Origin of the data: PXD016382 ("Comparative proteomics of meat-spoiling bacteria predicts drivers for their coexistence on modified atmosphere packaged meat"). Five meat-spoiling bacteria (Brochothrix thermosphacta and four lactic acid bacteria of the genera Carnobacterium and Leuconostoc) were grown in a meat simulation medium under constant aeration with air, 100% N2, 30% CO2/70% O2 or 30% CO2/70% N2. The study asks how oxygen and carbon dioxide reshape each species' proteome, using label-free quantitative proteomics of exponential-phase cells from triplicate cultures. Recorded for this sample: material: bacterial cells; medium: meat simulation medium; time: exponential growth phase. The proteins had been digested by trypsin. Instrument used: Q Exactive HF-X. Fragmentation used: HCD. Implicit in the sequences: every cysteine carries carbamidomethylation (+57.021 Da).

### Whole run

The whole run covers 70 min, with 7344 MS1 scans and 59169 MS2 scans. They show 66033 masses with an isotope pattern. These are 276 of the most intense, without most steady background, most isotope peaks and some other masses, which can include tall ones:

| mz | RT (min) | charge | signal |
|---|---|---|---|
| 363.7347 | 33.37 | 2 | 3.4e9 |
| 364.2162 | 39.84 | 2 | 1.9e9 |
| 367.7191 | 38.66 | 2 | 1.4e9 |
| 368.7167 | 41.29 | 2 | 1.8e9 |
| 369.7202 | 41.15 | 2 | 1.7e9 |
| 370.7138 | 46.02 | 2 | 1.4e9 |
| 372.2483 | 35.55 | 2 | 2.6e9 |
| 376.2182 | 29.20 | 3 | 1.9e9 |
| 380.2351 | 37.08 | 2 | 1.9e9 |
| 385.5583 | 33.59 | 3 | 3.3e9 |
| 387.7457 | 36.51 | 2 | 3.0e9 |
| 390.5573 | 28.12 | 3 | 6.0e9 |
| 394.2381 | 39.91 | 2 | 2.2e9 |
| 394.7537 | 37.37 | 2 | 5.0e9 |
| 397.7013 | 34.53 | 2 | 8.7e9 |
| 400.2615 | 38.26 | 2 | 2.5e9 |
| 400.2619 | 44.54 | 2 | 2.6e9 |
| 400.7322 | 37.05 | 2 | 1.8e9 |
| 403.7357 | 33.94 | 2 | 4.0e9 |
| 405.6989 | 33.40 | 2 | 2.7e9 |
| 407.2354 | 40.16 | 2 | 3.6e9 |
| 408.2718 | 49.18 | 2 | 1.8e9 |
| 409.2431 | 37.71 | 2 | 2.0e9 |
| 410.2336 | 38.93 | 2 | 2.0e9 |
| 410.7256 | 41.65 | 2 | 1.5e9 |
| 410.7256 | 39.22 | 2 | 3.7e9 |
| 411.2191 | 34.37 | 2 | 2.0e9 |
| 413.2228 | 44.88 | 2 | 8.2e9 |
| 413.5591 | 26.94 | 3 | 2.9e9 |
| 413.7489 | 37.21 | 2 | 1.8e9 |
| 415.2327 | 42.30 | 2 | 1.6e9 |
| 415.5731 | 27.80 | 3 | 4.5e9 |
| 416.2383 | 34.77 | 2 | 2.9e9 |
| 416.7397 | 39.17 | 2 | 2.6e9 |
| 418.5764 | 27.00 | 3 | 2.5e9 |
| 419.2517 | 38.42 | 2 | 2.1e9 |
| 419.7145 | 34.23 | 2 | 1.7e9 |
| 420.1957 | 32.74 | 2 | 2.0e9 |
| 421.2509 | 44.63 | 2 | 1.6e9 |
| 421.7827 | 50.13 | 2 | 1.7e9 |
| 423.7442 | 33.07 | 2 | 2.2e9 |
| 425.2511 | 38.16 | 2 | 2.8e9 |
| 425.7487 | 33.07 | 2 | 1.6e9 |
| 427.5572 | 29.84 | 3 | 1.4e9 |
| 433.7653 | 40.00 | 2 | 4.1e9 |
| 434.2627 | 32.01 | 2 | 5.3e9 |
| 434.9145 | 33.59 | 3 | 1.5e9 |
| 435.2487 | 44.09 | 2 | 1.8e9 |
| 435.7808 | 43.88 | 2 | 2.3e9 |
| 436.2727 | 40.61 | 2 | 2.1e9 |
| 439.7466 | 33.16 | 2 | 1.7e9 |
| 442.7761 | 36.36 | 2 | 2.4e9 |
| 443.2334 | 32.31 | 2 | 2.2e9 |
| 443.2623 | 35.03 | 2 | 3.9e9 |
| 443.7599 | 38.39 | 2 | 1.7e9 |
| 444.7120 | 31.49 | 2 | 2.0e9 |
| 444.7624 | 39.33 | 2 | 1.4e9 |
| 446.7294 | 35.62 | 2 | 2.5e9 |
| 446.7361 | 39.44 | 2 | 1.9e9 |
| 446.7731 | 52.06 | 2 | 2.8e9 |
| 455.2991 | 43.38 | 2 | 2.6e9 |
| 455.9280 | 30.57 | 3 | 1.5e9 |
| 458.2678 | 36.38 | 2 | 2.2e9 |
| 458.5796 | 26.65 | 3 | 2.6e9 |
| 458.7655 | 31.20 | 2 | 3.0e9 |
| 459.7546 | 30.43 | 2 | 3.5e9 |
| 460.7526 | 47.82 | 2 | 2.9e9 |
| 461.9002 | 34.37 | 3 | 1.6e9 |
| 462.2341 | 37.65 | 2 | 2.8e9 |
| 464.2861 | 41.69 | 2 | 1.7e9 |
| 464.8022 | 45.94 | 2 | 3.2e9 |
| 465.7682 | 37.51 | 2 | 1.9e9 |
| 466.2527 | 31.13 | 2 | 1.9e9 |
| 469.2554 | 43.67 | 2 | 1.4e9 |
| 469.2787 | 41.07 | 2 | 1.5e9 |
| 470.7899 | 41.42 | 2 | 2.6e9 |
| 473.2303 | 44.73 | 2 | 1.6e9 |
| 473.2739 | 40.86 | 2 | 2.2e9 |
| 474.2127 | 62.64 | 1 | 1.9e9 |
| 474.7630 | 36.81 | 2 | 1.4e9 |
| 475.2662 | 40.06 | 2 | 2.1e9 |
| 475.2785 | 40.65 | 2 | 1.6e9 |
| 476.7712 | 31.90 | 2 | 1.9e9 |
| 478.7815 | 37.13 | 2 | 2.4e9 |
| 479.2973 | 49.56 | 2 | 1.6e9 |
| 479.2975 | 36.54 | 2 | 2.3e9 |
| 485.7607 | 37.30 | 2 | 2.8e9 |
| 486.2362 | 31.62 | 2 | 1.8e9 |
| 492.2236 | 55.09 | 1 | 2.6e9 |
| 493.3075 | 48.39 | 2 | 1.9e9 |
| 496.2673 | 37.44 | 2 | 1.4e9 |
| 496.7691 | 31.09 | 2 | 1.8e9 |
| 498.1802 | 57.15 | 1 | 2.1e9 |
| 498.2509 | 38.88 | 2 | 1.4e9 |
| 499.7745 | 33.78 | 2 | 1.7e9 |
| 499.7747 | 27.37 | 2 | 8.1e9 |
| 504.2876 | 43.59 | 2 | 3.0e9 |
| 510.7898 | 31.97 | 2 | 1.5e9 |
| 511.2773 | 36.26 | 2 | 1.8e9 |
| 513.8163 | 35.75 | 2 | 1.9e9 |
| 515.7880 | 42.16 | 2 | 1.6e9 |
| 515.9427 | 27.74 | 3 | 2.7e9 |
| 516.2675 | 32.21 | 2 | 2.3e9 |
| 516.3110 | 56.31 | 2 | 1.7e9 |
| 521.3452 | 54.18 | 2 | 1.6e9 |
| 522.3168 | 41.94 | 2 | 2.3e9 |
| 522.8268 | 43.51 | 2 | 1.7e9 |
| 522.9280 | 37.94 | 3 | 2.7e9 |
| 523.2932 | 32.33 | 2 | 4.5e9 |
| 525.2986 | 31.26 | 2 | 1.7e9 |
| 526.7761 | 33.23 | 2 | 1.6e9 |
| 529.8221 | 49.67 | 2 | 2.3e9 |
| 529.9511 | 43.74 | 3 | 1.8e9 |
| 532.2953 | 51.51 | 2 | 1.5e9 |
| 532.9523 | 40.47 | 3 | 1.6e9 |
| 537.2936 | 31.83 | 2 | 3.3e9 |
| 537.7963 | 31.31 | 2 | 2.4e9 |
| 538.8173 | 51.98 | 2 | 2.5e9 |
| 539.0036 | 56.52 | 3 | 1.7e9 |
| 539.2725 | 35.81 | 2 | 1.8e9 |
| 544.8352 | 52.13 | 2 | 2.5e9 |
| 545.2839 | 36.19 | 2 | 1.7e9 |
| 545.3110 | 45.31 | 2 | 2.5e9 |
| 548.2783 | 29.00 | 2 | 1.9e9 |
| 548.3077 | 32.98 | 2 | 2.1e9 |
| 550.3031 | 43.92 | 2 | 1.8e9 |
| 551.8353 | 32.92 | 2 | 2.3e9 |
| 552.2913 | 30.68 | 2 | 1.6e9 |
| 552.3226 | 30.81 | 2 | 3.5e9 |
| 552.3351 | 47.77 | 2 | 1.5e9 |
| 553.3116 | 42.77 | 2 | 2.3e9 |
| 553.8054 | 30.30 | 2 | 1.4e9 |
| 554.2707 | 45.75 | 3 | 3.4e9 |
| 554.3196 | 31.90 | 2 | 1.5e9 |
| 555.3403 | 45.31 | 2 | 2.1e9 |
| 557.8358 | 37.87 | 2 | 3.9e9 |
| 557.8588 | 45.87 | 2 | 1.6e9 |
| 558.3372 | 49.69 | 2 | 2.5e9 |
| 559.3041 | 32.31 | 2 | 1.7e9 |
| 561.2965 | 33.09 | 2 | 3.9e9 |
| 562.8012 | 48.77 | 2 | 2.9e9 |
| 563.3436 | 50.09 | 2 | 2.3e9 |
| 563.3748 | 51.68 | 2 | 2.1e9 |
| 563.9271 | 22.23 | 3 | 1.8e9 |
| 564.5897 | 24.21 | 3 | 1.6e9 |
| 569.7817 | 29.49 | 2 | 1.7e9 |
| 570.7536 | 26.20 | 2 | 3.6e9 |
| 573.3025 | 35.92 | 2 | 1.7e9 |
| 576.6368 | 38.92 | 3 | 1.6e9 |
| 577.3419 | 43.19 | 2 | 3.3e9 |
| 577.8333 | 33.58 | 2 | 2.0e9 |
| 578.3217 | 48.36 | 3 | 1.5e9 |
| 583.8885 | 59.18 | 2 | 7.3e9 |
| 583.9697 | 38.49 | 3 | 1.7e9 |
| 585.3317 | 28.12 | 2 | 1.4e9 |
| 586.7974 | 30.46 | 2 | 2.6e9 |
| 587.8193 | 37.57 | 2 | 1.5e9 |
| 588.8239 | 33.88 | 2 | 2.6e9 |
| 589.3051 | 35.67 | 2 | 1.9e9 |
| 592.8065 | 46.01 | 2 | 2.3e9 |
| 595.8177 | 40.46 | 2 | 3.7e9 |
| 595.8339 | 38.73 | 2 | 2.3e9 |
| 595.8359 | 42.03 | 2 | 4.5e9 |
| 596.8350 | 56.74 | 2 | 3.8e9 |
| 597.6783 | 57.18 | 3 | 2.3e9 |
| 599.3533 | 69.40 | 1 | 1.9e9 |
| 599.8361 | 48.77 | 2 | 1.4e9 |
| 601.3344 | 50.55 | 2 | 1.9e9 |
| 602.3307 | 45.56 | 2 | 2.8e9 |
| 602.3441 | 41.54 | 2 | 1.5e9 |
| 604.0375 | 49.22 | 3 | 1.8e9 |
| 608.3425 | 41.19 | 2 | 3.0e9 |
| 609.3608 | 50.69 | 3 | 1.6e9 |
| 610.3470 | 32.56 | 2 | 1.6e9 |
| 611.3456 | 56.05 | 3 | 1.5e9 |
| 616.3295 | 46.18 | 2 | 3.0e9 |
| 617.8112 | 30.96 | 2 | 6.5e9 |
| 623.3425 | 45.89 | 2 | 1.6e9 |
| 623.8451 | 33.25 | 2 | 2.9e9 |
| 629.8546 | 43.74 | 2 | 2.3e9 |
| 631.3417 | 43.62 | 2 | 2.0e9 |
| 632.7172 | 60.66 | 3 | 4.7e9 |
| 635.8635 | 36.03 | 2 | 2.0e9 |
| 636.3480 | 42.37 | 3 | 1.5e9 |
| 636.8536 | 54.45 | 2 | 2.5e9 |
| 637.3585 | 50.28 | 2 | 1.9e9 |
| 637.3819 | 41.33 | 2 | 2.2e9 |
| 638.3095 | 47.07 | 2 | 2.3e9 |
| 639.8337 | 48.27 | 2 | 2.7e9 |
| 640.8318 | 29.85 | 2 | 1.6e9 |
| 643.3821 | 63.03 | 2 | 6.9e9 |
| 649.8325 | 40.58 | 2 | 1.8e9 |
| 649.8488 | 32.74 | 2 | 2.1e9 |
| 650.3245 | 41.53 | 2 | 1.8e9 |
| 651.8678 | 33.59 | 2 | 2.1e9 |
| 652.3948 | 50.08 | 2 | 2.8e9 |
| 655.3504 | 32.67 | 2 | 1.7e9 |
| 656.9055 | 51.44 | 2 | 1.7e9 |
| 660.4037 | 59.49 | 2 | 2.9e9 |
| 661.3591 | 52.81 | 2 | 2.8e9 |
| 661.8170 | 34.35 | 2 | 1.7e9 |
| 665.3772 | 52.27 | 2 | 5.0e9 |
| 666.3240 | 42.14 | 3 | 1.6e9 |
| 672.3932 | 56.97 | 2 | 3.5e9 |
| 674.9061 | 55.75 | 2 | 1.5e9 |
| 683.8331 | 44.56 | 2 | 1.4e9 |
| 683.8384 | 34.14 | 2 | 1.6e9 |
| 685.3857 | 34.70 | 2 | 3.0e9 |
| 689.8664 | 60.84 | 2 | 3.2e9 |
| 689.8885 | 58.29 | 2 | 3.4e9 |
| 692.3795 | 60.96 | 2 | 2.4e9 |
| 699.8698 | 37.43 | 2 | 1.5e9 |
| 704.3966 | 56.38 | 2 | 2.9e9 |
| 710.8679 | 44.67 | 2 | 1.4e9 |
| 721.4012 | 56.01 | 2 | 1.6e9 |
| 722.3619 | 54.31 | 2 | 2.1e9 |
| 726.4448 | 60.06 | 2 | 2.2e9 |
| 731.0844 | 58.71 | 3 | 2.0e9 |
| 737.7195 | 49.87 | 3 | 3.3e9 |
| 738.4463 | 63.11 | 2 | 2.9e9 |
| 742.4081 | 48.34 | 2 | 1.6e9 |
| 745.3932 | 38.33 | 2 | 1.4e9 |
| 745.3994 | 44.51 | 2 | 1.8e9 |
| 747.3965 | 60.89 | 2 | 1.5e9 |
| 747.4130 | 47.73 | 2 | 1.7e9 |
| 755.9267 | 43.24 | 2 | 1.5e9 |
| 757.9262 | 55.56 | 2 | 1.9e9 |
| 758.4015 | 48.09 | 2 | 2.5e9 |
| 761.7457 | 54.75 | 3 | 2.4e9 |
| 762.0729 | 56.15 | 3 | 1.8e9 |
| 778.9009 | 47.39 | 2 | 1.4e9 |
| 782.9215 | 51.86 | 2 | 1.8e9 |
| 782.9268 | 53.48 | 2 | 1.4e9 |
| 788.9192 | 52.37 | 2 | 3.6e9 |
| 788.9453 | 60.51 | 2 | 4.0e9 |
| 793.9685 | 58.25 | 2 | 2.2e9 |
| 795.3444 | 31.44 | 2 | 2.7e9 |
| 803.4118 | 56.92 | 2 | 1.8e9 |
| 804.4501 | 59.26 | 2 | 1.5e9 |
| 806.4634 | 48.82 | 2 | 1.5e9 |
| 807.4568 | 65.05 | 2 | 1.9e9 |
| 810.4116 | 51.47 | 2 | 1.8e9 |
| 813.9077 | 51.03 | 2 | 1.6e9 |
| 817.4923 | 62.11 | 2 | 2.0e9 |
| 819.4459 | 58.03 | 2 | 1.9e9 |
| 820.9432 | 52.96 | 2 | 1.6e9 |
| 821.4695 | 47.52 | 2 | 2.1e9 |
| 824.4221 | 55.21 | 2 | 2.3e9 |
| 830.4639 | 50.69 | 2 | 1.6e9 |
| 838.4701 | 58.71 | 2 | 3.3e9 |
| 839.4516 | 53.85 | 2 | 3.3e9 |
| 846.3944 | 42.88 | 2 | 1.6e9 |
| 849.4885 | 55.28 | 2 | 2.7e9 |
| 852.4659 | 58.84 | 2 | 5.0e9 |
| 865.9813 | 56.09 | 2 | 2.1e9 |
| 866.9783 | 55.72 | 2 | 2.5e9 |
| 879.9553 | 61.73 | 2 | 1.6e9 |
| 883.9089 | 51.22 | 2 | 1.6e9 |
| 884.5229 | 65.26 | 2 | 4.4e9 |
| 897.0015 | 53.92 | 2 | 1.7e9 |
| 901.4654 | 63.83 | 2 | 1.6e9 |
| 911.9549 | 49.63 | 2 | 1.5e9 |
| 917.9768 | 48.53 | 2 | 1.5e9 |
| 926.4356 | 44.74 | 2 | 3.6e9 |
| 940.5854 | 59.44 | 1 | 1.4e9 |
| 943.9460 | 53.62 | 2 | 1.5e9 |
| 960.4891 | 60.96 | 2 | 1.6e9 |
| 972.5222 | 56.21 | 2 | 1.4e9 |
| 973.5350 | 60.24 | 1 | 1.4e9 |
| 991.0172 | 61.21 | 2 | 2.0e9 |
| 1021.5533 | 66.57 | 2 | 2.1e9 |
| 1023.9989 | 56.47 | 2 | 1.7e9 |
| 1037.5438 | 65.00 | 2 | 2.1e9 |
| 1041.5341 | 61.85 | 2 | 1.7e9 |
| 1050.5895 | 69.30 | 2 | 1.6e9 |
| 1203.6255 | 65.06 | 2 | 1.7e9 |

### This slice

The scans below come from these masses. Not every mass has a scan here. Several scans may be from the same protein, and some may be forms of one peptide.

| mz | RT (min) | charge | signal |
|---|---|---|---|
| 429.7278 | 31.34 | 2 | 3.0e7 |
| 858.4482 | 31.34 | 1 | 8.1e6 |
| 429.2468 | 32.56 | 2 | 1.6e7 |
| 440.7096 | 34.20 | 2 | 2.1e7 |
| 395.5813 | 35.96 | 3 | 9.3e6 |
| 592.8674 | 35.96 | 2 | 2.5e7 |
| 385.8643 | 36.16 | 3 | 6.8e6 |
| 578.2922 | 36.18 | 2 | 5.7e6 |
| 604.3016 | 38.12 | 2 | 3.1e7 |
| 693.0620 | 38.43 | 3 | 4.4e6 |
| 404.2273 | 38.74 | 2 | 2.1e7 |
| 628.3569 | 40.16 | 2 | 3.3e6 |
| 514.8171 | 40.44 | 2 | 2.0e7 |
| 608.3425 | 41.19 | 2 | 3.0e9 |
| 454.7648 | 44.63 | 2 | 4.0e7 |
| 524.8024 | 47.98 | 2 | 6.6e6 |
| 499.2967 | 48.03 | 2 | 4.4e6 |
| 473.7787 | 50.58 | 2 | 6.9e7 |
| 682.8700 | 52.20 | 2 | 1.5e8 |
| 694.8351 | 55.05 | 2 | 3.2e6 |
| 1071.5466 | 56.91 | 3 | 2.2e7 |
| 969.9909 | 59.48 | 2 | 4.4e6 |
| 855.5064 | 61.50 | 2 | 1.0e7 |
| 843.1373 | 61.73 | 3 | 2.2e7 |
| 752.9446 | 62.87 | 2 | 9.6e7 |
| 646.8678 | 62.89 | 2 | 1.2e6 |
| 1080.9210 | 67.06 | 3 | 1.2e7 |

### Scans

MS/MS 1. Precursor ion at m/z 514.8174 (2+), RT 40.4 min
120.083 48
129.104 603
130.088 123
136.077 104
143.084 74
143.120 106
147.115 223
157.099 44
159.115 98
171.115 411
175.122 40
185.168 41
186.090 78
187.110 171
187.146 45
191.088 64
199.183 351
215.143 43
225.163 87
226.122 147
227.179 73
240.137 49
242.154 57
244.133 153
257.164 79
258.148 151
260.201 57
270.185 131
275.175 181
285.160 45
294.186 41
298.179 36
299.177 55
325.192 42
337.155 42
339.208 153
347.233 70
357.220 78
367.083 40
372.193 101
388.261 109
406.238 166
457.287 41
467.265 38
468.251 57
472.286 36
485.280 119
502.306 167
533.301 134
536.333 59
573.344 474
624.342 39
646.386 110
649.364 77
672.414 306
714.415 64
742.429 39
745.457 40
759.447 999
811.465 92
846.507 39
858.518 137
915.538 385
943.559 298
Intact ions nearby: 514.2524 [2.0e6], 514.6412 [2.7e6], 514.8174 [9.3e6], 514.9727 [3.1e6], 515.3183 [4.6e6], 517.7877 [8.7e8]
Peptide candidates:
* LGVSVANIQK 0.99
From: UDP-N-acetylmuramoyl-tripeptide--D-alanyl-D-alanine ligase (murF, A0A291C1D6)
Fragment annotation: y1 +K (147.115) | y2 +Q (275.175) | y3 +I (388.261) | y4 +N (502.306) | y5 +A (573.344) | y6 +V (672.414) | y7 +S (759.447) | y8 +V (858.518) | y9 +G (915.538) | b2 +LG (171.115) | b3 +V (270.185) | b4 +S (357.220) | y1-H2O (129.104) | y1-NH3 (130.088) | y2-H2O (257.164) | y2-NH3 (258.148) | y4-NH3 (485.280) | b4-H2O (339.208) | b7-NH3 (624.342) | a2 (143.120) | GV internal (157.099) | VS-CO internal (159.115) | AN internal (186.090) | VS internal (187.110) | GVS-H2O internal (226.122) | IQ internal (242.154) | GVS internal (244.133) | VAN internal (285.160) | ANI internal (299.177) | SVAN internal (372.193)

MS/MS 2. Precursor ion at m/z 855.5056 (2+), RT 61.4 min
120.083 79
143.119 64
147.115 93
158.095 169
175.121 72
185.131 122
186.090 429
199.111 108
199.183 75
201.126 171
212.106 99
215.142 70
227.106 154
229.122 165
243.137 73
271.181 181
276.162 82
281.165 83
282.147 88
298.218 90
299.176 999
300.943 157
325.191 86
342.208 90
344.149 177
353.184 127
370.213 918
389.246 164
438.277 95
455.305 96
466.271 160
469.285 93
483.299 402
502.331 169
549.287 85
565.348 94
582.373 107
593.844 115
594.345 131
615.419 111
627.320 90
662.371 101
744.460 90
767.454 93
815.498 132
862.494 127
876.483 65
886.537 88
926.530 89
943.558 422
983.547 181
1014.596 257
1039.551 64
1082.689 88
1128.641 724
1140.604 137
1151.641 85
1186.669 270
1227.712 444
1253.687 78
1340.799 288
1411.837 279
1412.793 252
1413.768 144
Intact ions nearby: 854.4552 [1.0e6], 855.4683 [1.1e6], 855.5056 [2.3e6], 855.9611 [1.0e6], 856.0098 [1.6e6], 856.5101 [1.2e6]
Peptide candidates:
* NALALVNAGAAEIILEK 0.99
From: UDP-N-acetylglucosamine--N-acetylmuramyl-(pentapeptide) pyrophosphoryl-undecaprenol N-acetylglucosamine transferase (murG, A0A1D2JR26)
Fragment annotation: y1 +K (147.115) | y2 +E (276.162) | y3 +L (389.246) | y4 +I (502.331) | y5 +I (615.419) | y6 +E (744.460) | y7 +A (815.498) | y8 +A (886.537) | y9 +G (943.558) | y10 +A (1014.596) | y11 +N (1128.641) | y12 +V (1227.712) | y13 +L (1340.799) | y14 +A (1411.837) | b2 +NA (186.090) | b3 +L (299.176) | b4 +A (370.213) | b5 +L (483.299) | b6 +V (582.373) | b8 +NA (767.454) | y9-NH3 (926.530) | b3-H2O (281.165) | b3-NH3 (282.147) | b4-NH3 (353.184) | b5-NH3 (466.271) | b6-NH3 (565.348) | a2 (158.095) | a3 (271.181) | a5 (455.305) | AL internal (185.131) | EI-CO internal (215.142) | EI internal (243.137) | LAL internal (298.218)

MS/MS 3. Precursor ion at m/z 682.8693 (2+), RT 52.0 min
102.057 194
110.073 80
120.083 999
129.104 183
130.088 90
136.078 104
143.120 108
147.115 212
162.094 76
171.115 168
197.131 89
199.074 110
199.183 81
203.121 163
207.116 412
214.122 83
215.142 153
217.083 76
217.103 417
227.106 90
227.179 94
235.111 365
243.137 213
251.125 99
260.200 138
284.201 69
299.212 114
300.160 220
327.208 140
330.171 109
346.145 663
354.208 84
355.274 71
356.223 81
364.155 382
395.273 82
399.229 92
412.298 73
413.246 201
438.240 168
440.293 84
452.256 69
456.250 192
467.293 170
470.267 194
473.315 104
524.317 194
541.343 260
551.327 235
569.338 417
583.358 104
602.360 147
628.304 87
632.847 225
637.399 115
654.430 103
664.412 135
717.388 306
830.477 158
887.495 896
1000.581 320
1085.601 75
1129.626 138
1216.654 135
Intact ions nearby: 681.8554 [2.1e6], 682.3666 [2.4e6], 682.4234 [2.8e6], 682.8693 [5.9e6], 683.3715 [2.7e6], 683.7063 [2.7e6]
Peptide candidates: none found

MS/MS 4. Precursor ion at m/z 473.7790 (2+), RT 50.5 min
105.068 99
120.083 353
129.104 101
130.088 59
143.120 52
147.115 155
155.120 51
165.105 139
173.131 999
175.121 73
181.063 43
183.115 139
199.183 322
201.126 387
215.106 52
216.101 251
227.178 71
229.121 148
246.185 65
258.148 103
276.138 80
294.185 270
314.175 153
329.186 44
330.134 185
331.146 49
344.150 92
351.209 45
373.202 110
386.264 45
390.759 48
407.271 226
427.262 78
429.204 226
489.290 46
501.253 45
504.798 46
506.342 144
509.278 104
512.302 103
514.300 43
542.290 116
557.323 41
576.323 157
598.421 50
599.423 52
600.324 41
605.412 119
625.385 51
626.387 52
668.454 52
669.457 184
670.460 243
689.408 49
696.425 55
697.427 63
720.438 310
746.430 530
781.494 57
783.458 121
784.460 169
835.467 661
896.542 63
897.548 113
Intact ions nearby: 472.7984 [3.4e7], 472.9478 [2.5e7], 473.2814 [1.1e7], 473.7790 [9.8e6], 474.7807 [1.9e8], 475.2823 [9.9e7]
Peptide candidates:
* SLGLSGWVK 0.99
From: acylphosphatase (acyP, A0A1D2LZE8)
Fragment annotation: y1 +K (147.115) | y2 +V (246.185) | y4 +GW (489.290) | y5 +S (576.323) | y6 +L (689.408) | y7 +G (746.430) | b2 +SL (201.126) | b3 +G (258.148) | y1-H2O (129.104) | y1-NH3 (130.088) | b2-H2O (183.115) | a2 (173.131) | SGW internal (331.146)

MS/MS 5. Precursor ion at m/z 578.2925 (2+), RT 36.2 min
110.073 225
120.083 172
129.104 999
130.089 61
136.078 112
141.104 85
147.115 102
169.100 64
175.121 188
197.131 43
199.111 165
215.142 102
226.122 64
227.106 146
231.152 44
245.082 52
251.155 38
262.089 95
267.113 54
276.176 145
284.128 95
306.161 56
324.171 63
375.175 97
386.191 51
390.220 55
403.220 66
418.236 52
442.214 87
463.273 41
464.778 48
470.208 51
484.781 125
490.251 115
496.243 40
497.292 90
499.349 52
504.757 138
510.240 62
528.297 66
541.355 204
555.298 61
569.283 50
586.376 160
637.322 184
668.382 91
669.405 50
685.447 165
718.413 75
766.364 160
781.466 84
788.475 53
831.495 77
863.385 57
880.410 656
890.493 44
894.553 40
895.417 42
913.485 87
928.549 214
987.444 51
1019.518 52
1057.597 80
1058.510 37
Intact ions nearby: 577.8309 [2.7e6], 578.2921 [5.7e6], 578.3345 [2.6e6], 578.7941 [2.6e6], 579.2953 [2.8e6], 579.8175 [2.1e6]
Peptide candidates:
* FKNEFSPMR 0.99
From: ribonuclease H (CNY62_00415, A0A1D2LYM6)
Fragment annotation: y1 +R (175.121) | y2 +M (306.161) | y3 +P (403.220) | y4 +S (490.251) | y5 +F (637.322) | y6 +E (766.364) | y7 +N (880.410) | y8(2+) +K (504.757) | b2 +FK (276.176) | b3 +N (390.220) | y3-NH3 (386.191) | y6-NH3(2+) (375.175) | y7-NH3 (863.385) | y8-NH3(2+) (496.243) | parent-H2O(2+) (569.283) | imm. F (120.083)

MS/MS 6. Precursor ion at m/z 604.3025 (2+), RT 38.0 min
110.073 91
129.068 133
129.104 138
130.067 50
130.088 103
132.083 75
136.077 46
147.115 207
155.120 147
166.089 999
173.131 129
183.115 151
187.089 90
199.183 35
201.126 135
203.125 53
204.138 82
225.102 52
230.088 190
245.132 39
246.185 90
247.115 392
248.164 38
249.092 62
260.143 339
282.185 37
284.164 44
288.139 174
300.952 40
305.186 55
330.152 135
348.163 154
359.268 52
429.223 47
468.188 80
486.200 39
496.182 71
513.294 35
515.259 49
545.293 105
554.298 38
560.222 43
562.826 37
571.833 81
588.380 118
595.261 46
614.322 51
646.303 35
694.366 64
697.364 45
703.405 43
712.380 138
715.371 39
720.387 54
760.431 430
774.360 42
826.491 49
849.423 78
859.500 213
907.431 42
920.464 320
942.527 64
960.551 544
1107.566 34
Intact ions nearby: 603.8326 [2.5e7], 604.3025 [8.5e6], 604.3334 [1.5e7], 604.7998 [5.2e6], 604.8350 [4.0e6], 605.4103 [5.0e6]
Peptide candidates:
* TWAECQALTK 0.90
From: ribonuclease H (CNY62_00415, A0A1D2LYM6)
Fragment annotation: y1 +K (147.115) | y2 +T (248.164) | y6 (720.387) | y7 +E (849.423) | y8 +A (920.464) | b2 +TW (288.139) | y1-H2O (129.104) | y1-NH3 (130.088) | a2 (260.143)
Another precursor seems to contribute: VM(ox)TVGDTQLVK/2 at m/z 603.83, with y2 (246.185) | b2 (247.115) | b3 (348.163) | y3 (359.268) | y5 (588.380) | y6 (703.405) | y7 (760.431) | y8 (859.500) | y9 (960.551)

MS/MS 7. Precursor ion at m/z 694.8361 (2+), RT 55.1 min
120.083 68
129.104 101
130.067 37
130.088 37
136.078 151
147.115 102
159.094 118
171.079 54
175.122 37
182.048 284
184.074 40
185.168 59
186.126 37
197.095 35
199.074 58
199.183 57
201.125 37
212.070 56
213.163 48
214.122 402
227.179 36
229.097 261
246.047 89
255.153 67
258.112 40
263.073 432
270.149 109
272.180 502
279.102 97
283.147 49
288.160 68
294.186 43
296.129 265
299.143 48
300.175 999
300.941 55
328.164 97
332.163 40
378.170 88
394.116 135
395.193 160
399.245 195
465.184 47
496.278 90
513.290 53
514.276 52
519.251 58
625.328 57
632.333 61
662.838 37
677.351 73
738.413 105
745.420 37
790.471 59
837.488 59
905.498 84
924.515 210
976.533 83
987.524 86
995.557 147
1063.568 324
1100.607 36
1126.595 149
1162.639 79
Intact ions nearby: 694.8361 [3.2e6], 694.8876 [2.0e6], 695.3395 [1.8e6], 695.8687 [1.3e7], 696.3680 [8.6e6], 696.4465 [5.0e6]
Peptide candidates:
* DM(ox)MASVLETTFK 0.99
From: UDP-N-acetylmuramoyl-tripeptide--D-alanyl-D-alanine ligase (murF, A0A291C1D6)
Fragment annotation: y1 +K (147.115) | y2 +F (294.186) | y5 +ETT (625.328) | y6 +L (738.413) | y7 +V (837.488) | y8 +S (924.515) | y9 +A (995.557) | y10 +M (1126.595) | b2 +DM(ox) (263.073) | b3 +M (394.116) | y1-H2O (129.104) | y1-NH3 (130.088) | b2-CH4SO (199.074) | parent-CH4SO(2+) (662.838) | imm. F (120.083)
Another precursor seems to contribute: SSLLNQLIQEDK/2 at m/z 694.39, with b3 (288.160) | y4 (519.251) | y5 (632.333) | y6 (745.420) | y8 (987.524) | y9 (1100.607)

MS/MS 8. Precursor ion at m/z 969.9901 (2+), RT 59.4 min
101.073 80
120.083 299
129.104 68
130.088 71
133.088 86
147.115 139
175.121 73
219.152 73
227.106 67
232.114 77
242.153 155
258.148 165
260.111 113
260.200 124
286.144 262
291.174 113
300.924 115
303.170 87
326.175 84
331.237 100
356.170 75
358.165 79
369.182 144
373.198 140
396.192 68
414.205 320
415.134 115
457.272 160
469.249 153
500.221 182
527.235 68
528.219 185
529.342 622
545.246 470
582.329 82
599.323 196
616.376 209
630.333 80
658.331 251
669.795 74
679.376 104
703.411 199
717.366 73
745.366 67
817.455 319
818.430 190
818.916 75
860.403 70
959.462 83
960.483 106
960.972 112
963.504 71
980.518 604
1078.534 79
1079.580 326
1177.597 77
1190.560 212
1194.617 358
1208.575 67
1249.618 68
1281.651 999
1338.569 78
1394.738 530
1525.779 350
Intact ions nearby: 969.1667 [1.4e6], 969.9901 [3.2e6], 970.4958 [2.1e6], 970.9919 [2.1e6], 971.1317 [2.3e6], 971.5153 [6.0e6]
Peptide candidates:
* N(deam)GIQMLSDVYNSSPTALK 0.98
From: UDP-N-acetylmuramoyl-tripeptide--D-alanyl-D-alanine ligase (murF, A0A291C1D6)
Fragment annotation: y1 +K (147.115) | y2 +L (260.200) | y3 +A (331.237) | y5 +PT (529.342) | y6 +S (616.376) | y7 +S (703.411) | y8 +N (817.455) | y9 +Y (980.518) | y10 +V (1079.580) | y11 +D (1194.617) | y12 +S (1281.651) | y13 +L (1394.738) | y14 +M (1525.779) | b3 +N(deam)GI (286.144) | b4 +Q (414.205) | b5 +M (545.246) | b6 +L (658.331) | b7 +S (745.366) | b9 +DV (959.462) | y1-H2O (129.104) | y1-NH3 (130.088) | y11-NH3 (1177.597) | y15-NH3(2+) (818.916) | b4-H2O (396.192) | b5-H2O (527.235) | b5-NH3 (528.219) | a3 (258.148) | a6 (630.333) | a7 (717.366) | QM-CO internal (232.114) | IQ internal (242.153) | QM internal (260.111) | IQM internal (373.198) | imm. Q (101.073)

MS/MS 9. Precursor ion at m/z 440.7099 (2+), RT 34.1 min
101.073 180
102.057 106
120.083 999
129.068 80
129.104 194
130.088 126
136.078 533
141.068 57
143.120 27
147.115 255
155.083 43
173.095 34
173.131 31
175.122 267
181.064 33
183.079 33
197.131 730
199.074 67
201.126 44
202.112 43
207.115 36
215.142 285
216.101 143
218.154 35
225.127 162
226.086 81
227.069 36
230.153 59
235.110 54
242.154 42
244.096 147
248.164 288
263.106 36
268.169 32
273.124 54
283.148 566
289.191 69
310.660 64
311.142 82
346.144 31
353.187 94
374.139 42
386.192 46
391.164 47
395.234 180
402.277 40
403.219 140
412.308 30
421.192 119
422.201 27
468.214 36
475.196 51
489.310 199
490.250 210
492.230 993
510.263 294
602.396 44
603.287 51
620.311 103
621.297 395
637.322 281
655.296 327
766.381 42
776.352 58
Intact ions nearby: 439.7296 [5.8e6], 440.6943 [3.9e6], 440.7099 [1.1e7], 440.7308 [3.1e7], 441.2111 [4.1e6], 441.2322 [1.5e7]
Against scan 5, the neutral mass is about 275.17 Da lighter. Recurring here: that scan's y1, y3, y4 and y5.
Peptide candidates:
* NEFSPMR 0.90
From: ribonuclease H (CNY62_00415, A0A1D2LYM6)
Fragment annotation: y1 +R (175.122) | y3 +PM (403.219) | y4 +S (490.250) | y5 +F (637.322) | b2 +NE (244.096) | b3 +F (391.164) | y3-NH3 (386.192) | b2-H2O (226.086) | b2-NH3 (227.069) | b3-NH3 (374.139) | a2 (216.101) | imm. E (102.057) | imm. F (120.083)

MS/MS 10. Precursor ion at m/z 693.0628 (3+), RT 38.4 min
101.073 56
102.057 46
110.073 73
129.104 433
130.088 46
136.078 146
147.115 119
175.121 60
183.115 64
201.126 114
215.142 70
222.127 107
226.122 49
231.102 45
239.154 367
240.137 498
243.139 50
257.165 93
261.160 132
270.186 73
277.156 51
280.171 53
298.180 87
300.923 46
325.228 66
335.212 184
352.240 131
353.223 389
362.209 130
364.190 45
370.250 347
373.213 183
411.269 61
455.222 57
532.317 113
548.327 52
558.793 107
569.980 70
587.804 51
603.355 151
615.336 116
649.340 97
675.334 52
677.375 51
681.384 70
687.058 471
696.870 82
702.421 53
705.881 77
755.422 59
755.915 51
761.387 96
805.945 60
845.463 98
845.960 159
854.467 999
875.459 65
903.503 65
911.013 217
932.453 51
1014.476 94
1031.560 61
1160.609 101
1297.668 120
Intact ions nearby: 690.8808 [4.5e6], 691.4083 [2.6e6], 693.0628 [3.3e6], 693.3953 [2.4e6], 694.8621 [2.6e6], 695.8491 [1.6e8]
Peptide candidates:
* QKIPTVIHEQNSVAGLTNK 0.99
From: UDP-N-acetylglucosamine--N-acetylmuramyl-(pentapeptide) pyrophosphoryl-undecaprenol N-acetylglucosamine transferase (murG, A0A1D2JR26)
Fragment annotation: y1 +K (147.115) | y2 +N (261.160) | y3 +T (362.209) | y5 +GL (532.317) | y6 +A (603.355) | y7 +V (702.421) | y9 +NS (903.503) | y10 +Q (1031.560) | y11 +E (1160.609) | y12 +H (1297.668) | y12(2+) (649.340) | y13(2+) +I (705.881) | y14(2+) +V (755.422) | y15(2+) +T (805.945) | y16(2+) +P (854.467) | y16(3+) (569.980) | y17(2+) +I (911.013) | b2 +QK (257.165) | b3 +I (370.250) | y1-H2O (129.104) | y1-NH3 (130.088) | y13-H2O(2+) (696.870) | y16-H2O(2+) (845.463) | y16-NH3(2+) (845.960) | b2-H2O (239.154) | b2-NH3 (240.137) | b3-H2O (352.240) | b3-NH3 (353.223) | a1 (101.073) | parent-H2O(3+) (687.058) | TV-H2O internal (183.115) | TV internal (201.126) | LT internal (215.142) | PTV-H2O internal (280.171) | PTV internal (298.180) | IPTV internal (411.269) | PTVIH internal (548.327) | PTVIHE internal (677.375) | imm. E (102.057) | imm. H (110.073)

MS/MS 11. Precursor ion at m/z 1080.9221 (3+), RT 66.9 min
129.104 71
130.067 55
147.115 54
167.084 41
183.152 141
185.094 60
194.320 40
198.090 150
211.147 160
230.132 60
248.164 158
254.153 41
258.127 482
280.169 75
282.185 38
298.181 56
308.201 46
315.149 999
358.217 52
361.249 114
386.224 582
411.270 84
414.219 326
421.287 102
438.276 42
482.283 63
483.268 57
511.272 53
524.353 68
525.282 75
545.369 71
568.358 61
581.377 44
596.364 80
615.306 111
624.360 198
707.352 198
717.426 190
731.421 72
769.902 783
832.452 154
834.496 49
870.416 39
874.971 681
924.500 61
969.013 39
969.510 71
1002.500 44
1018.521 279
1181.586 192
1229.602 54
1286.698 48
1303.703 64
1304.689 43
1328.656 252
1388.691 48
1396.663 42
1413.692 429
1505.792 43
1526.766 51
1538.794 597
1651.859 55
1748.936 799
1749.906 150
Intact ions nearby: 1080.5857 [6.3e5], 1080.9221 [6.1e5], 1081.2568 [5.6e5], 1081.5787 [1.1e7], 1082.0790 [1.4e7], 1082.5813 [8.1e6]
Peptide candidates:
* AGATSLAEFTALGLPSILIPSPYVTNNHQEK at M+1 0.60
From: UDP-N-acetylglucosamine--N-acetylmuramyl-(pentapeptide) pyrophosphoryl-undecaprenol N-acetylglucosamine transferase (murG, A0A1D2JR26), if the peptide is right
Fragment annotation: y1 +K (147.115) | y7 (870.416) | y10 +PYV (1229.602) | y10(2+) (615.306) | y12 +PS (1413.692) | y12(2+) (707.352) | y13 +I (1526.766) | y17(2+) (969.013) | b14 (1303.703) | y1-H2O (129.104) | y2-NH3(2+) (130.067) | y12-NH3 (1396.663) | b6-H2O (483.268) | b11-H2O (1002.500) | b30-NH3(2+) (1538.794) | y17(2+) isotope (969.510)

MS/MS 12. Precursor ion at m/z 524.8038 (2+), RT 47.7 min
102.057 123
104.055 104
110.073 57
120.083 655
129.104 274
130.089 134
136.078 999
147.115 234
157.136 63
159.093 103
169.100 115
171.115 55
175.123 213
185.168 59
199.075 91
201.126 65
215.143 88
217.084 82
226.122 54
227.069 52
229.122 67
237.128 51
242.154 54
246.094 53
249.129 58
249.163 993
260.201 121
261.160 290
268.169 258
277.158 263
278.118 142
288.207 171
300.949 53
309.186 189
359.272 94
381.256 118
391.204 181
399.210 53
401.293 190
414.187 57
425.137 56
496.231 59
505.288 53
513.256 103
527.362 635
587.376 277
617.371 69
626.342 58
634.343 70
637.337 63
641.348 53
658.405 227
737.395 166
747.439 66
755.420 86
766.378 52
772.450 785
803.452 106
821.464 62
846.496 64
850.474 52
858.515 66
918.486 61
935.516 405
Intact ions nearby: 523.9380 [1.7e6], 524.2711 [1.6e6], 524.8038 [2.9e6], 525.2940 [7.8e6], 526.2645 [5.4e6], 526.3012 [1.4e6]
Peptide candidates:
* IYNMPAVLK 0.99
From: UDP-N-acetylglucosamine--N-acetylmuramyl-(pentapeptide) pyrophosphoryl-undecaprenol N-acetylglucosamine transferase (murG, A0A1D2JR26)
Fragment annotation: y1 +K (147.115) | y2 +L (260.201) | y3 +V (359.272) | y5 +PA (527.362) | y6 +M (658.405) | y7 +N (772.450) | y8 +Y (935.516) | b2 +IY (277.158) | b3 +N (391.204) | y1-H2O (129.104) | y1-NH3 (130.089) | y7-NH3 (755.420) | y8-NH3 (918.486) | a2 (249.163) | PA internal (169.100) | AV internal (171.115) | NM internal (246.094) | PAV internal (268.169) | YN internal (278.118) | PAVL internal (381.256) | MPAV internal (399.210) | NMPA internal (414.187) | imm. M (104.055) | imm. Y (136.078)

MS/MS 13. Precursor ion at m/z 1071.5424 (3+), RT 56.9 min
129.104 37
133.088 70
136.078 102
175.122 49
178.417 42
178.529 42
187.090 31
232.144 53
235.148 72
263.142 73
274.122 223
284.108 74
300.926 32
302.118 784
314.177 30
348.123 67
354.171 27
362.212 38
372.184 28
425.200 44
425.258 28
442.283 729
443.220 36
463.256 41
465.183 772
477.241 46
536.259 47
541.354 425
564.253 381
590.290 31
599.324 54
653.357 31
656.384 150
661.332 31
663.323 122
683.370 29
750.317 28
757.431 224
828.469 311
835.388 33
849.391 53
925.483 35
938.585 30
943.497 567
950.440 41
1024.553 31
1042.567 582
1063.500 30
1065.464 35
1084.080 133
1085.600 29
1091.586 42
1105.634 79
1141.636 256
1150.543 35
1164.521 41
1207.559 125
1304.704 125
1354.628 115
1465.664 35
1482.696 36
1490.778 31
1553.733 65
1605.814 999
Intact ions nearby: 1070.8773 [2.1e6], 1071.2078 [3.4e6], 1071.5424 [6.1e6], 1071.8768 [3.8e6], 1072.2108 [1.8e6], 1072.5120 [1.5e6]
Peptide candidates: unassigned

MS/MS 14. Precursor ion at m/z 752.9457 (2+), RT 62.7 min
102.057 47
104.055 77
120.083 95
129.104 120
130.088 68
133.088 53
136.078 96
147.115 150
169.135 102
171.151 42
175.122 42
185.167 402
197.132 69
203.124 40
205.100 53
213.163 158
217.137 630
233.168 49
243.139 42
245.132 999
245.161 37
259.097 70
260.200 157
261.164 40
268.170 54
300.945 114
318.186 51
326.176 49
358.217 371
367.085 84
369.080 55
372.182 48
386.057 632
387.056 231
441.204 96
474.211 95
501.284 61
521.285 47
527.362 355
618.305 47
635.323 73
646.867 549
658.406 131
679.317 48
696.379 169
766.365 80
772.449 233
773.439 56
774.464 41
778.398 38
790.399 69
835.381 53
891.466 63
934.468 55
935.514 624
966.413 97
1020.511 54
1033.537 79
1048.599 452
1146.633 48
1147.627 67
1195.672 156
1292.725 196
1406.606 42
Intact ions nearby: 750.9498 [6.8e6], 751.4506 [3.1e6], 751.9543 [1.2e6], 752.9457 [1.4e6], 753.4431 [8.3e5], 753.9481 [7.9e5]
Compared with scan 12, this peptide measures about 456.28 Da heavier. Recurring here: scan 12's y1, y2, y5, y6, y7 and y8.
Peptide candidates:
* IVPFIYNMPAVLK 0.99
From: UDP-N-acetylglucosamine--N-acetylmuramyl-(pentapeptide) pyrophosphoryl-undecaprenol N-acetylglucosamine transferase (murG, A0A1D2JR26)
Fragment annotation: y1 +K (147.115) | y2 +L (260.200) | y5 +PAV (527.362) | y6 +M (658.406) | y7 +N (772.449) | y8 +Y (935.514) | y9 +I (1048.599) | y10 +F (1195.672) | y11 +P (1292.725) | y11(2+) (646.867) | b2 +IV (213.163) | y1-H2O (129.104) | y1-NH3 (130.088) | a2 (185.167) | VP-CO internal (169.135) | VP internal (197.132) | PF-CO internal (217.137) | FI-CO internal (233.168) | PF internal (245.132) | FI internal (261.164) | PAV internal (268.170) | PFI internal (358.217) | PFIY internal (521.285) | PFIYNM internal (766.365) | imm. M (104.055) | imm. F (120.083) | imm. Y (136.078)

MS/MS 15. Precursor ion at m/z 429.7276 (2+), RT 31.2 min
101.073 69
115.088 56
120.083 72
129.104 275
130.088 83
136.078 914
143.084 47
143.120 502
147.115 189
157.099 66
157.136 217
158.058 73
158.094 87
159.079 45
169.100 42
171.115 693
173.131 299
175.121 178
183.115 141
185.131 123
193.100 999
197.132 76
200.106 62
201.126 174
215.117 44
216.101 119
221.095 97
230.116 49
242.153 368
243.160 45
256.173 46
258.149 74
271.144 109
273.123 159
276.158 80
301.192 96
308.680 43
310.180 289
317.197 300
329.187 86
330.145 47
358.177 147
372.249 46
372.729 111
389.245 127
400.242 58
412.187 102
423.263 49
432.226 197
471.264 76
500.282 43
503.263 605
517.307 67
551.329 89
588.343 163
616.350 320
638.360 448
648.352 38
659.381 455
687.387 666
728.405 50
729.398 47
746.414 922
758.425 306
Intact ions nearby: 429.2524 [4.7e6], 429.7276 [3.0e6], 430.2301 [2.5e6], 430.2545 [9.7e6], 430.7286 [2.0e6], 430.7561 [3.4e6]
Peptide candidates:
* GYSGAIYK 0.98
From: ribonuclease H (CNY62_00415, A0A1D2LYM6)
Fragment annotation: y1 +K (147.115) | y2 +Y (310.180) | y3 +I (423.263) | y5 +GA (551.329) | y6 +S (638.360) | b2 +GY (221.095) | y1-H2O (129.104) | y1-NH3 (130.088) | a2 (193.100) | SGA internal (216.101) | GAI internal (242.153) | SGAI internal (329.187) | imm. Y (136.078)

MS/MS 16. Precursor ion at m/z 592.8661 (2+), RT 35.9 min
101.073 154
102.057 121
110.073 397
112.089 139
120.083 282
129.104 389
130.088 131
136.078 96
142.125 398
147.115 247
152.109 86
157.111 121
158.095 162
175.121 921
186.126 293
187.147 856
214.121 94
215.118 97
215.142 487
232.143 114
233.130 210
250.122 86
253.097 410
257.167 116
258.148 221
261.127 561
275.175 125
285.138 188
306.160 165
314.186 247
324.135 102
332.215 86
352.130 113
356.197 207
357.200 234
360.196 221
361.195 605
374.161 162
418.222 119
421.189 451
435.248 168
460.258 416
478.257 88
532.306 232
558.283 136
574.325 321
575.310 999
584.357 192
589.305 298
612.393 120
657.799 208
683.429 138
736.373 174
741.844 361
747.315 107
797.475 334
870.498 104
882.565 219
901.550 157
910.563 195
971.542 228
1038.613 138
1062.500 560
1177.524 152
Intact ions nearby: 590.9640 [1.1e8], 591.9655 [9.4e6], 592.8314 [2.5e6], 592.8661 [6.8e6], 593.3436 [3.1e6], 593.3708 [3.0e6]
Peptide candidates:
* RLGVSVANIQK 0.90
From: UDP-N-acetylmuramoyl-tripeptide--D-alanyl-D-alanine ligase (murF, A0A291C1D6)
Fragment annotation: y1 +K (147.115) | y2 +Q (275.175) | b5(2+) (257.167) | b6 +V (612.393) | b7 +A (683.429) | b8 +N (797.475) | b9 +I (910.563) | b10 +Q (1038.613) | y1-H2O (129.104) | y1-NH3 (130.088) | y2-NH3 (258.148) | a9 (882.565) | parent-NH3(2+) (584.357) | imm. Q (101.073) | imm. R-NH3 (112.089)

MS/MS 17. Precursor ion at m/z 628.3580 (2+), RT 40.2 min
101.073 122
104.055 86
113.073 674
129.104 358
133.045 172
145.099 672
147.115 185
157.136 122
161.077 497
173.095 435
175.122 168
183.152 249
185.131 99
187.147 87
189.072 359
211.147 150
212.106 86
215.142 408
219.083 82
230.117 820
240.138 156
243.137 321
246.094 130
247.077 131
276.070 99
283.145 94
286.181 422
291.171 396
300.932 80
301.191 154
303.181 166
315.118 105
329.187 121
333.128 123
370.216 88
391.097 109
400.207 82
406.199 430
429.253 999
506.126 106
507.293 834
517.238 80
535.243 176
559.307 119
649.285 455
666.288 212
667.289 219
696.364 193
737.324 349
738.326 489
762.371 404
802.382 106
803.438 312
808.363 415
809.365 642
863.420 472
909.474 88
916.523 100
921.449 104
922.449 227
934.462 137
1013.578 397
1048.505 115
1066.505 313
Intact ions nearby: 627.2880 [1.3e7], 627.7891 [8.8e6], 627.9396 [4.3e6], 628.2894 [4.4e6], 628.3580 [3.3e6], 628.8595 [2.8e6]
Peptide candidates:
* IEPLNQAEITK 0.90
From: Putative Uroporphyrinogen-III synthase (BTBSAS_30161, A0A2X0QL65)
Fragment annotation: y1 +K (147.115) | y7 (803.438) | y8 +L (916.523) | y9 +P (1013.578) | y9(2+) (507.293) | b2 +IE (243.137) | y1-H2O (129.104) | a2 (215.142) | imm. Q (101.073)

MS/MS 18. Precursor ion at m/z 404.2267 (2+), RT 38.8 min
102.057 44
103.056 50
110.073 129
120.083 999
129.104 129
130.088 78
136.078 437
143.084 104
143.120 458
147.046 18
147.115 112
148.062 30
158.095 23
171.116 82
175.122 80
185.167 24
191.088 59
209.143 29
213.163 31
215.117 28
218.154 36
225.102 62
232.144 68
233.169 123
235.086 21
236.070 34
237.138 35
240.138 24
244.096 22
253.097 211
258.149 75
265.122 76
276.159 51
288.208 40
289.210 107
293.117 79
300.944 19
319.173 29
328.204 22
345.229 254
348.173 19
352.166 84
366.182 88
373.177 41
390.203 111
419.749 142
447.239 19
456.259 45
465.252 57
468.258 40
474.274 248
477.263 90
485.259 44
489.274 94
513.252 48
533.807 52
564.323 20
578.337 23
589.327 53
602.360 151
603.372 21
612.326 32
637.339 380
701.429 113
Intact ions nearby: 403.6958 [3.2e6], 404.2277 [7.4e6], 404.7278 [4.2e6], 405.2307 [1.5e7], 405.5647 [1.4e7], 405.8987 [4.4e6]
Peptide candidates:
* GLYEIGR 0.90
From: UDP-N-acetylmuramoyl-tripeptide--D-alanyl-D-alanine ligase (murF, A0A291C1D6)
Fragment annotation: y1 +R (175.122) | y2 +G (232.144) | y3 +I (345.229) | y4 +E (474.274) | y5 +Y (637.339) | y5(2+) (319.173) | b2 +GL (171.116) | y1-NH3 (158.095) | y2-NH3 (215.117) | y3-NH3 (328.204) | y4-H2O (456.259) | a2 (143.120) | imm. E (102.057) | imm. Y (136.078)

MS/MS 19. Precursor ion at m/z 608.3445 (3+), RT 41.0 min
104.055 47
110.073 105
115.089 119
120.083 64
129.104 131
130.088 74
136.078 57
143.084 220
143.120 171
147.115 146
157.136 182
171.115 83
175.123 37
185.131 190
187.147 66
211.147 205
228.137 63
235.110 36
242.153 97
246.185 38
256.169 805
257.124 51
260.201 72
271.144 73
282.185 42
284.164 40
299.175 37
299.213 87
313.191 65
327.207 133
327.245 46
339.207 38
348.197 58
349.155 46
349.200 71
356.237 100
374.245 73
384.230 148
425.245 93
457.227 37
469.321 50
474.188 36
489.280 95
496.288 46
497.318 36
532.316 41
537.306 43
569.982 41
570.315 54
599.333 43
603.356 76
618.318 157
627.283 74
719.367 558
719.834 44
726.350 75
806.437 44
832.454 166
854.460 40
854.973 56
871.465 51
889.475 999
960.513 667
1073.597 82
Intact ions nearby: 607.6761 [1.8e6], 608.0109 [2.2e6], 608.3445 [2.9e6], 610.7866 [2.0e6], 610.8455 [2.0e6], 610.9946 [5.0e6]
Peptide candidates:
* IPTVIHEQNSVAGLTNK at M+2 0.65
* IPTVIHEQN(deam)SVAGLTNK at M+1 0.05
Either deamidation, or the instrument picked a heavier isotope.
From: UDP-N-acetylglucosamine--N-acetylmuramyl-(pentapeptide) pyrophosphoryl-undecaprenol N-acetylglucosamine transferase (murG, A0A1D2JR26), if the peptide is right
Fragment annotation (top candidate): y1 +K (147.115) | y5 (532.316) | y6 +A (603.356) | y16(2+) (854.460) | y16(3+) (569.982) | b2 +IP (211.147) | y1-H2O (129.104) | y1-NH3 (130.088) | imm. H (110.073) | y16(3+) isotope (570.315)

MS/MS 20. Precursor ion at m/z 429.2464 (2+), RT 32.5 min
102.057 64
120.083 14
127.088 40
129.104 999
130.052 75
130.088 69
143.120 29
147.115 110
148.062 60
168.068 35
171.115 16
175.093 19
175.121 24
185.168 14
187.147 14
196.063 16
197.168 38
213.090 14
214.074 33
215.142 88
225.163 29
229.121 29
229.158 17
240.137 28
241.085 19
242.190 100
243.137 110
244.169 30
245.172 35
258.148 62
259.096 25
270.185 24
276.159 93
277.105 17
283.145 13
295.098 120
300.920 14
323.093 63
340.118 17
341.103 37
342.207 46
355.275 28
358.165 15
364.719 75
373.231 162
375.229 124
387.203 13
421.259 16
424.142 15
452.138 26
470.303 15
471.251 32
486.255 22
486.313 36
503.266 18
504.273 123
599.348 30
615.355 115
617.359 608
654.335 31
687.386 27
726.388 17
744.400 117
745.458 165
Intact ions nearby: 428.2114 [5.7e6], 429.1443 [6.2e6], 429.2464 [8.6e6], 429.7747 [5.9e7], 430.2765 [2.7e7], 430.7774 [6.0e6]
Peptide candidates:
* EIEKNPK 0.50
* ELNEPKK 0.10
The evidence is split between these peptides.
From: CNA-B domain-containing protein (CKN69_04105, A0A7Z8G6E5, Carnobacterium divergens), if the peptide is right
Fragment annotation (top candidate): y1 +K (147.115) | y2 +P (244.169) | y4 +KN (486.313) | y5 +E (615.355) | b2 +EI (243.137) | y1-H2O (129.104) | y1-NH3 (130.088) | a1 (102.057) | a2 (215.142)

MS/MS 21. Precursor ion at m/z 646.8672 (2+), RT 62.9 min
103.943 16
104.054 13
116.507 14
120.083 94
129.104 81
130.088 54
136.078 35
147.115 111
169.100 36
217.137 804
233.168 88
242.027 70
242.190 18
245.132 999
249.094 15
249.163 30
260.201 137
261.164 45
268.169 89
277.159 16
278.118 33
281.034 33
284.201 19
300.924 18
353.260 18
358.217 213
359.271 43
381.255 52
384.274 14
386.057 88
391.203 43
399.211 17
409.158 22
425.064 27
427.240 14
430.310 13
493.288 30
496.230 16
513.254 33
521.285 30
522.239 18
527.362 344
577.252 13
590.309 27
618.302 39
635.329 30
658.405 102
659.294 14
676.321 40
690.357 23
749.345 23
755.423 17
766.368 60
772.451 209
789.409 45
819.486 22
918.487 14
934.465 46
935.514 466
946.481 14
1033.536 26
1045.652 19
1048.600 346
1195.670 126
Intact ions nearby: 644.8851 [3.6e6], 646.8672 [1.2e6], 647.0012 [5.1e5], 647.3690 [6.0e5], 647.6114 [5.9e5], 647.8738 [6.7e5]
Relative to scan 14, this peptide measures about 212.16 Da lighter. The two peak together, so the shorter may have broken off the longer in the ion source. Recurring here: scan 14's y1, y2, y5, y6, y7, y8, y9 and y10.
Peptide candidates:
* PFIYNMPAVLK 0.99
From: UDP-N-acetylglucosamine--N-acetylmuramyl-(pentapeptide) pyrophosphoryl-undecaprenol N-acetylglucosamine transferase (murG, A0A1D2JR26)
Fragment annotation: y1 +K (147.115) | y2 +L (260.201) | y3 +V (359.271) | y4 +A (430.310) | y5 +P (527.362) | y6 +M (658.405) | y7 +N (772.451) | y8 +Y (935.514) | y9 +I (1048.600) | y10 +F (1195.670) | b2 +PF (245.132) | b3 +I (358.217) | b4 +Y (521.285) | b5 +N (635.329) | b6 +M (766.368) | b8 +PA (934.465) | b9 +V (1033.536) | y1-H2O (129.104) | y1-NH3 (130.088) | y2-H2O (242.190) | y7-NH3 (755.423) | y8-NH3 (918.487) | b5-NH3 (618.302) | b6-NH3 (749.345) | a2 (217.137) | a4 (493.288) | PA internal (169.100) | FI-CO internal (233.168) | IY-CO internal (249.163) | FI internal (261.164) | PAV internal (268.169) | IY internal (277.159) | YN internal (278.118) | AVL internal (284.201) | PAVL internal (381.255) | IYN internal (391.203) | MPAV internal (399.211) | YNM internal (409.158) | imm. M (104.054) | imm. F (120.083) | imm. Y (136.078)

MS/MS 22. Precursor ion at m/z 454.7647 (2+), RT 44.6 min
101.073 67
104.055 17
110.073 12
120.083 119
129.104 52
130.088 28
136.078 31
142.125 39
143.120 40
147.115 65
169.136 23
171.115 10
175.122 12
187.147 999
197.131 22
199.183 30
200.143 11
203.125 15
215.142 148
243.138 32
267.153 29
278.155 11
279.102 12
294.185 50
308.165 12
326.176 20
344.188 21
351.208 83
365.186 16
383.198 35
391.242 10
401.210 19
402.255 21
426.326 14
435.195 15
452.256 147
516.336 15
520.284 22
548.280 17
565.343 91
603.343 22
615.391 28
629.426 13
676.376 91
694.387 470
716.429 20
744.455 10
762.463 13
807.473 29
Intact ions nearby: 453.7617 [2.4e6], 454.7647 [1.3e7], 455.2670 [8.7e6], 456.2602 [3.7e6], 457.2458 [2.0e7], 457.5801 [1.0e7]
Peptide candidates:
* TIEITGFK 0.99
From: UDP-N-acetylglucosamine--N-acetylmuramyl-(pentapeptide) pyrophosphoryl-undecaprenol N-acetylglucosamine transferase (murG, A0A1D2JR26)
Fragment annotation: y1 +K (147.115) | y2 +F (294.185) | y3 +G (351.208) | y4 +T (452.256) | y5 +I (565.343) | y6 +E (694.387) | y7 +I (807.473) | b2 +TI (215.142) | b3 +E (344.188) | y1-H2O (129.104) | y1-NH3 (130.088) | y6-H2O (676.376) | b2-H2O (197.131) | b3-H2O (326.176) | a2 (187.147) | IE internal (243.138) | EITG internal (401.210) | imm. F (120.083)

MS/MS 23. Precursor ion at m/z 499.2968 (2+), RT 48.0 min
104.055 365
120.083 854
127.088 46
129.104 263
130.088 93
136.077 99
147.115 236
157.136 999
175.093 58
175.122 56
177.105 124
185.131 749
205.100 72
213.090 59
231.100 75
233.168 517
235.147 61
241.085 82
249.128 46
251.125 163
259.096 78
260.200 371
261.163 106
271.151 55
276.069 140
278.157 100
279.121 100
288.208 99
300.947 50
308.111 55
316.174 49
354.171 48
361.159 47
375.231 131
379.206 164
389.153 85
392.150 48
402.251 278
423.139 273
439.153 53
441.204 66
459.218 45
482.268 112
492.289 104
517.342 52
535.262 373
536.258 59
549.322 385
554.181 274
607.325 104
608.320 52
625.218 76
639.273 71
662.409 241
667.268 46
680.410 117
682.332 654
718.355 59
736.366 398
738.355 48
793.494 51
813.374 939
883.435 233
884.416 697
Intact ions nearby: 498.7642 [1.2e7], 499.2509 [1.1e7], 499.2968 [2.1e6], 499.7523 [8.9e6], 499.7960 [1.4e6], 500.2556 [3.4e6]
Peptide candidates:
* GFIYAVTVK 0.90
From: Tryptophan synthase alpha chain (trpA, A0A2X0QID5)
Fragment annotation: y1 +K (147.115) | y5 (517.342) | y6 +Y (680.410) | y7 +I (793.494) | b2 +GF (205.100) | y1-H2O (129.104) | y1-NH3 (130.088) | a2 (177.105) | imm. F (120.083) | imm. Y (136.077)
Another precursor seems to contribute: LFEDITMK/2 at m/z 498.76, with b2 (261.163) | y2 (278.157) | y3 (379.206) | y4 (492.289) | y5 (607.325) | y6 (736.366) | y7 (883.435)

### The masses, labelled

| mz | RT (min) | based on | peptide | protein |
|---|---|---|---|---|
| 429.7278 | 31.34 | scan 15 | GYSGAIYK | ribonuclease H (A0A1D2LYM6) |
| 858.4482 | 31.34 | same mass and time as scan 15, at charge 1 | GYSGAIYK | ribonuclease H (A0A1D2LYM6) |
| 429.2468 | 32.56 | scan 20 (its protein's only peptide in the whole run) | EIEKNPK (uncertain) | CNA-B domain-containing protein (A0A7Z8G6E5), if the peptide is right (rests on one peptide) |
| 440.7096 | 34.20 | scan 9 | NEFSPMR | ribonuclease H (A0A1D2LYM6) |
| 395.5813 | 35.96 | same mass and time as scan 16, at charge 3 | RLGVSVANIQK | murF |
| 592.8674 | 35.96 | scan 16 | RLGVSVANIQK | murF |
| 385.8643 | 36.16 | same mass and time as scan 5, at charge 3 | FKNEFSPMR | ribonuclease H (A0A1D2LYM6) |
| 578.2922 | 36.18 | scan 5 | FKNEFSPMR | ribonuclease H (A0A1D2LYM6) |
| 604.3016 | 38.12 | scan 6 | TWAECQALTK | ribonuclease H (A0A1D2LYM6) |
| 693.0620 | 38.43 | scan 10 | QKIPTVIHEQNSVAGLTNK | murG |
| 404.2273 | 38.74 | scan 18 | GLYEIGR | murF |
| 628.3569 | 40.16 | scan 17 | IEPLNQAEITK | Putative Uroporphyrinogen-III synthase (A0A2X0QL65) |
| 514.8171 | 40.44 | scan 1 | LGVSVANIQK | murF |
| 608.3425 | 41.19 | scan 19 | IPTVIHEQNSVAGLTNK at M+2 (uncertain) | murG, if the peptide is right |
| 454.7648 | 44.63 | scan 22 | TIEITGFK | murG |
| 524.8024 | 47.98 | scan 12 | IYNMPAVLK | murG |
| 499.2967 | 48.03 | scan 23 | GFIYAVTVK | trpA |
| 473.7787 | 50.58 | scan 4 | SLGLSGWVK | acyP |
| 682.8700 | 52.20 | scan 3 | not assigned | - |
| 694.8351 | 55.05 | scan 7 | DM(ox)MASVLETTFK | murF |
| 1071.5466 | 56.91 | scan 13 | not assigned | - |
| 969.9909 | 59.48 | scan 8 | N(deam)GIQMLSDVYNSSPTALK | murF |
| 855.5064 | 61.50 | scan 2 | NALALVNAGAAEIILEK | murG |
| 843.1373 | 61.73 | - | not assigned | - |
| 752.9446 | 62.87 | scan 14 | IVPFIYNMPAVLK | murG |
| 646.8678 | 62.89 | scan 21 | PFIYNMPAVLK | murG |
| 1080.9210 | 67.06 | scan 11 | AGATSLAEFTALGLPSILIPSPYVTNNHQEK at M+1 (uncertain) | murG, if the peptide is right |

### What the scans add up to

- Scans 1, 7, 8, 16 and 18: 5 peptides of UDP-N-acetylmuramoyl-tripeptide--D-alanyl-D-alanine ligase (murF, A0A291C1D6). These scans cover residues 119-130, 295-312 and 324-341 of its 453 residues.
- Scans 2, 10, 12, 14, 21 and 22: 6 peptides of UDP-N-acetylglucosamine--N-acetylmuramyl-(pentapeptide) pyrophosphoryl-undecaprenol N-acetylglucosamine transferase (murG, A0A1D2JR26). These scans cover residues 56-63, 114-132, 246-258 and 298-314 of its 363 residues. Scans 11 and 19 may belong here too.
- Scans 5, 6, 9 and 15: 4 peptides of ribonuclease H (CNY62_00415, A0A1D2LYM6). These scans cover residues 20-37 and 103-111 of its 200 residues.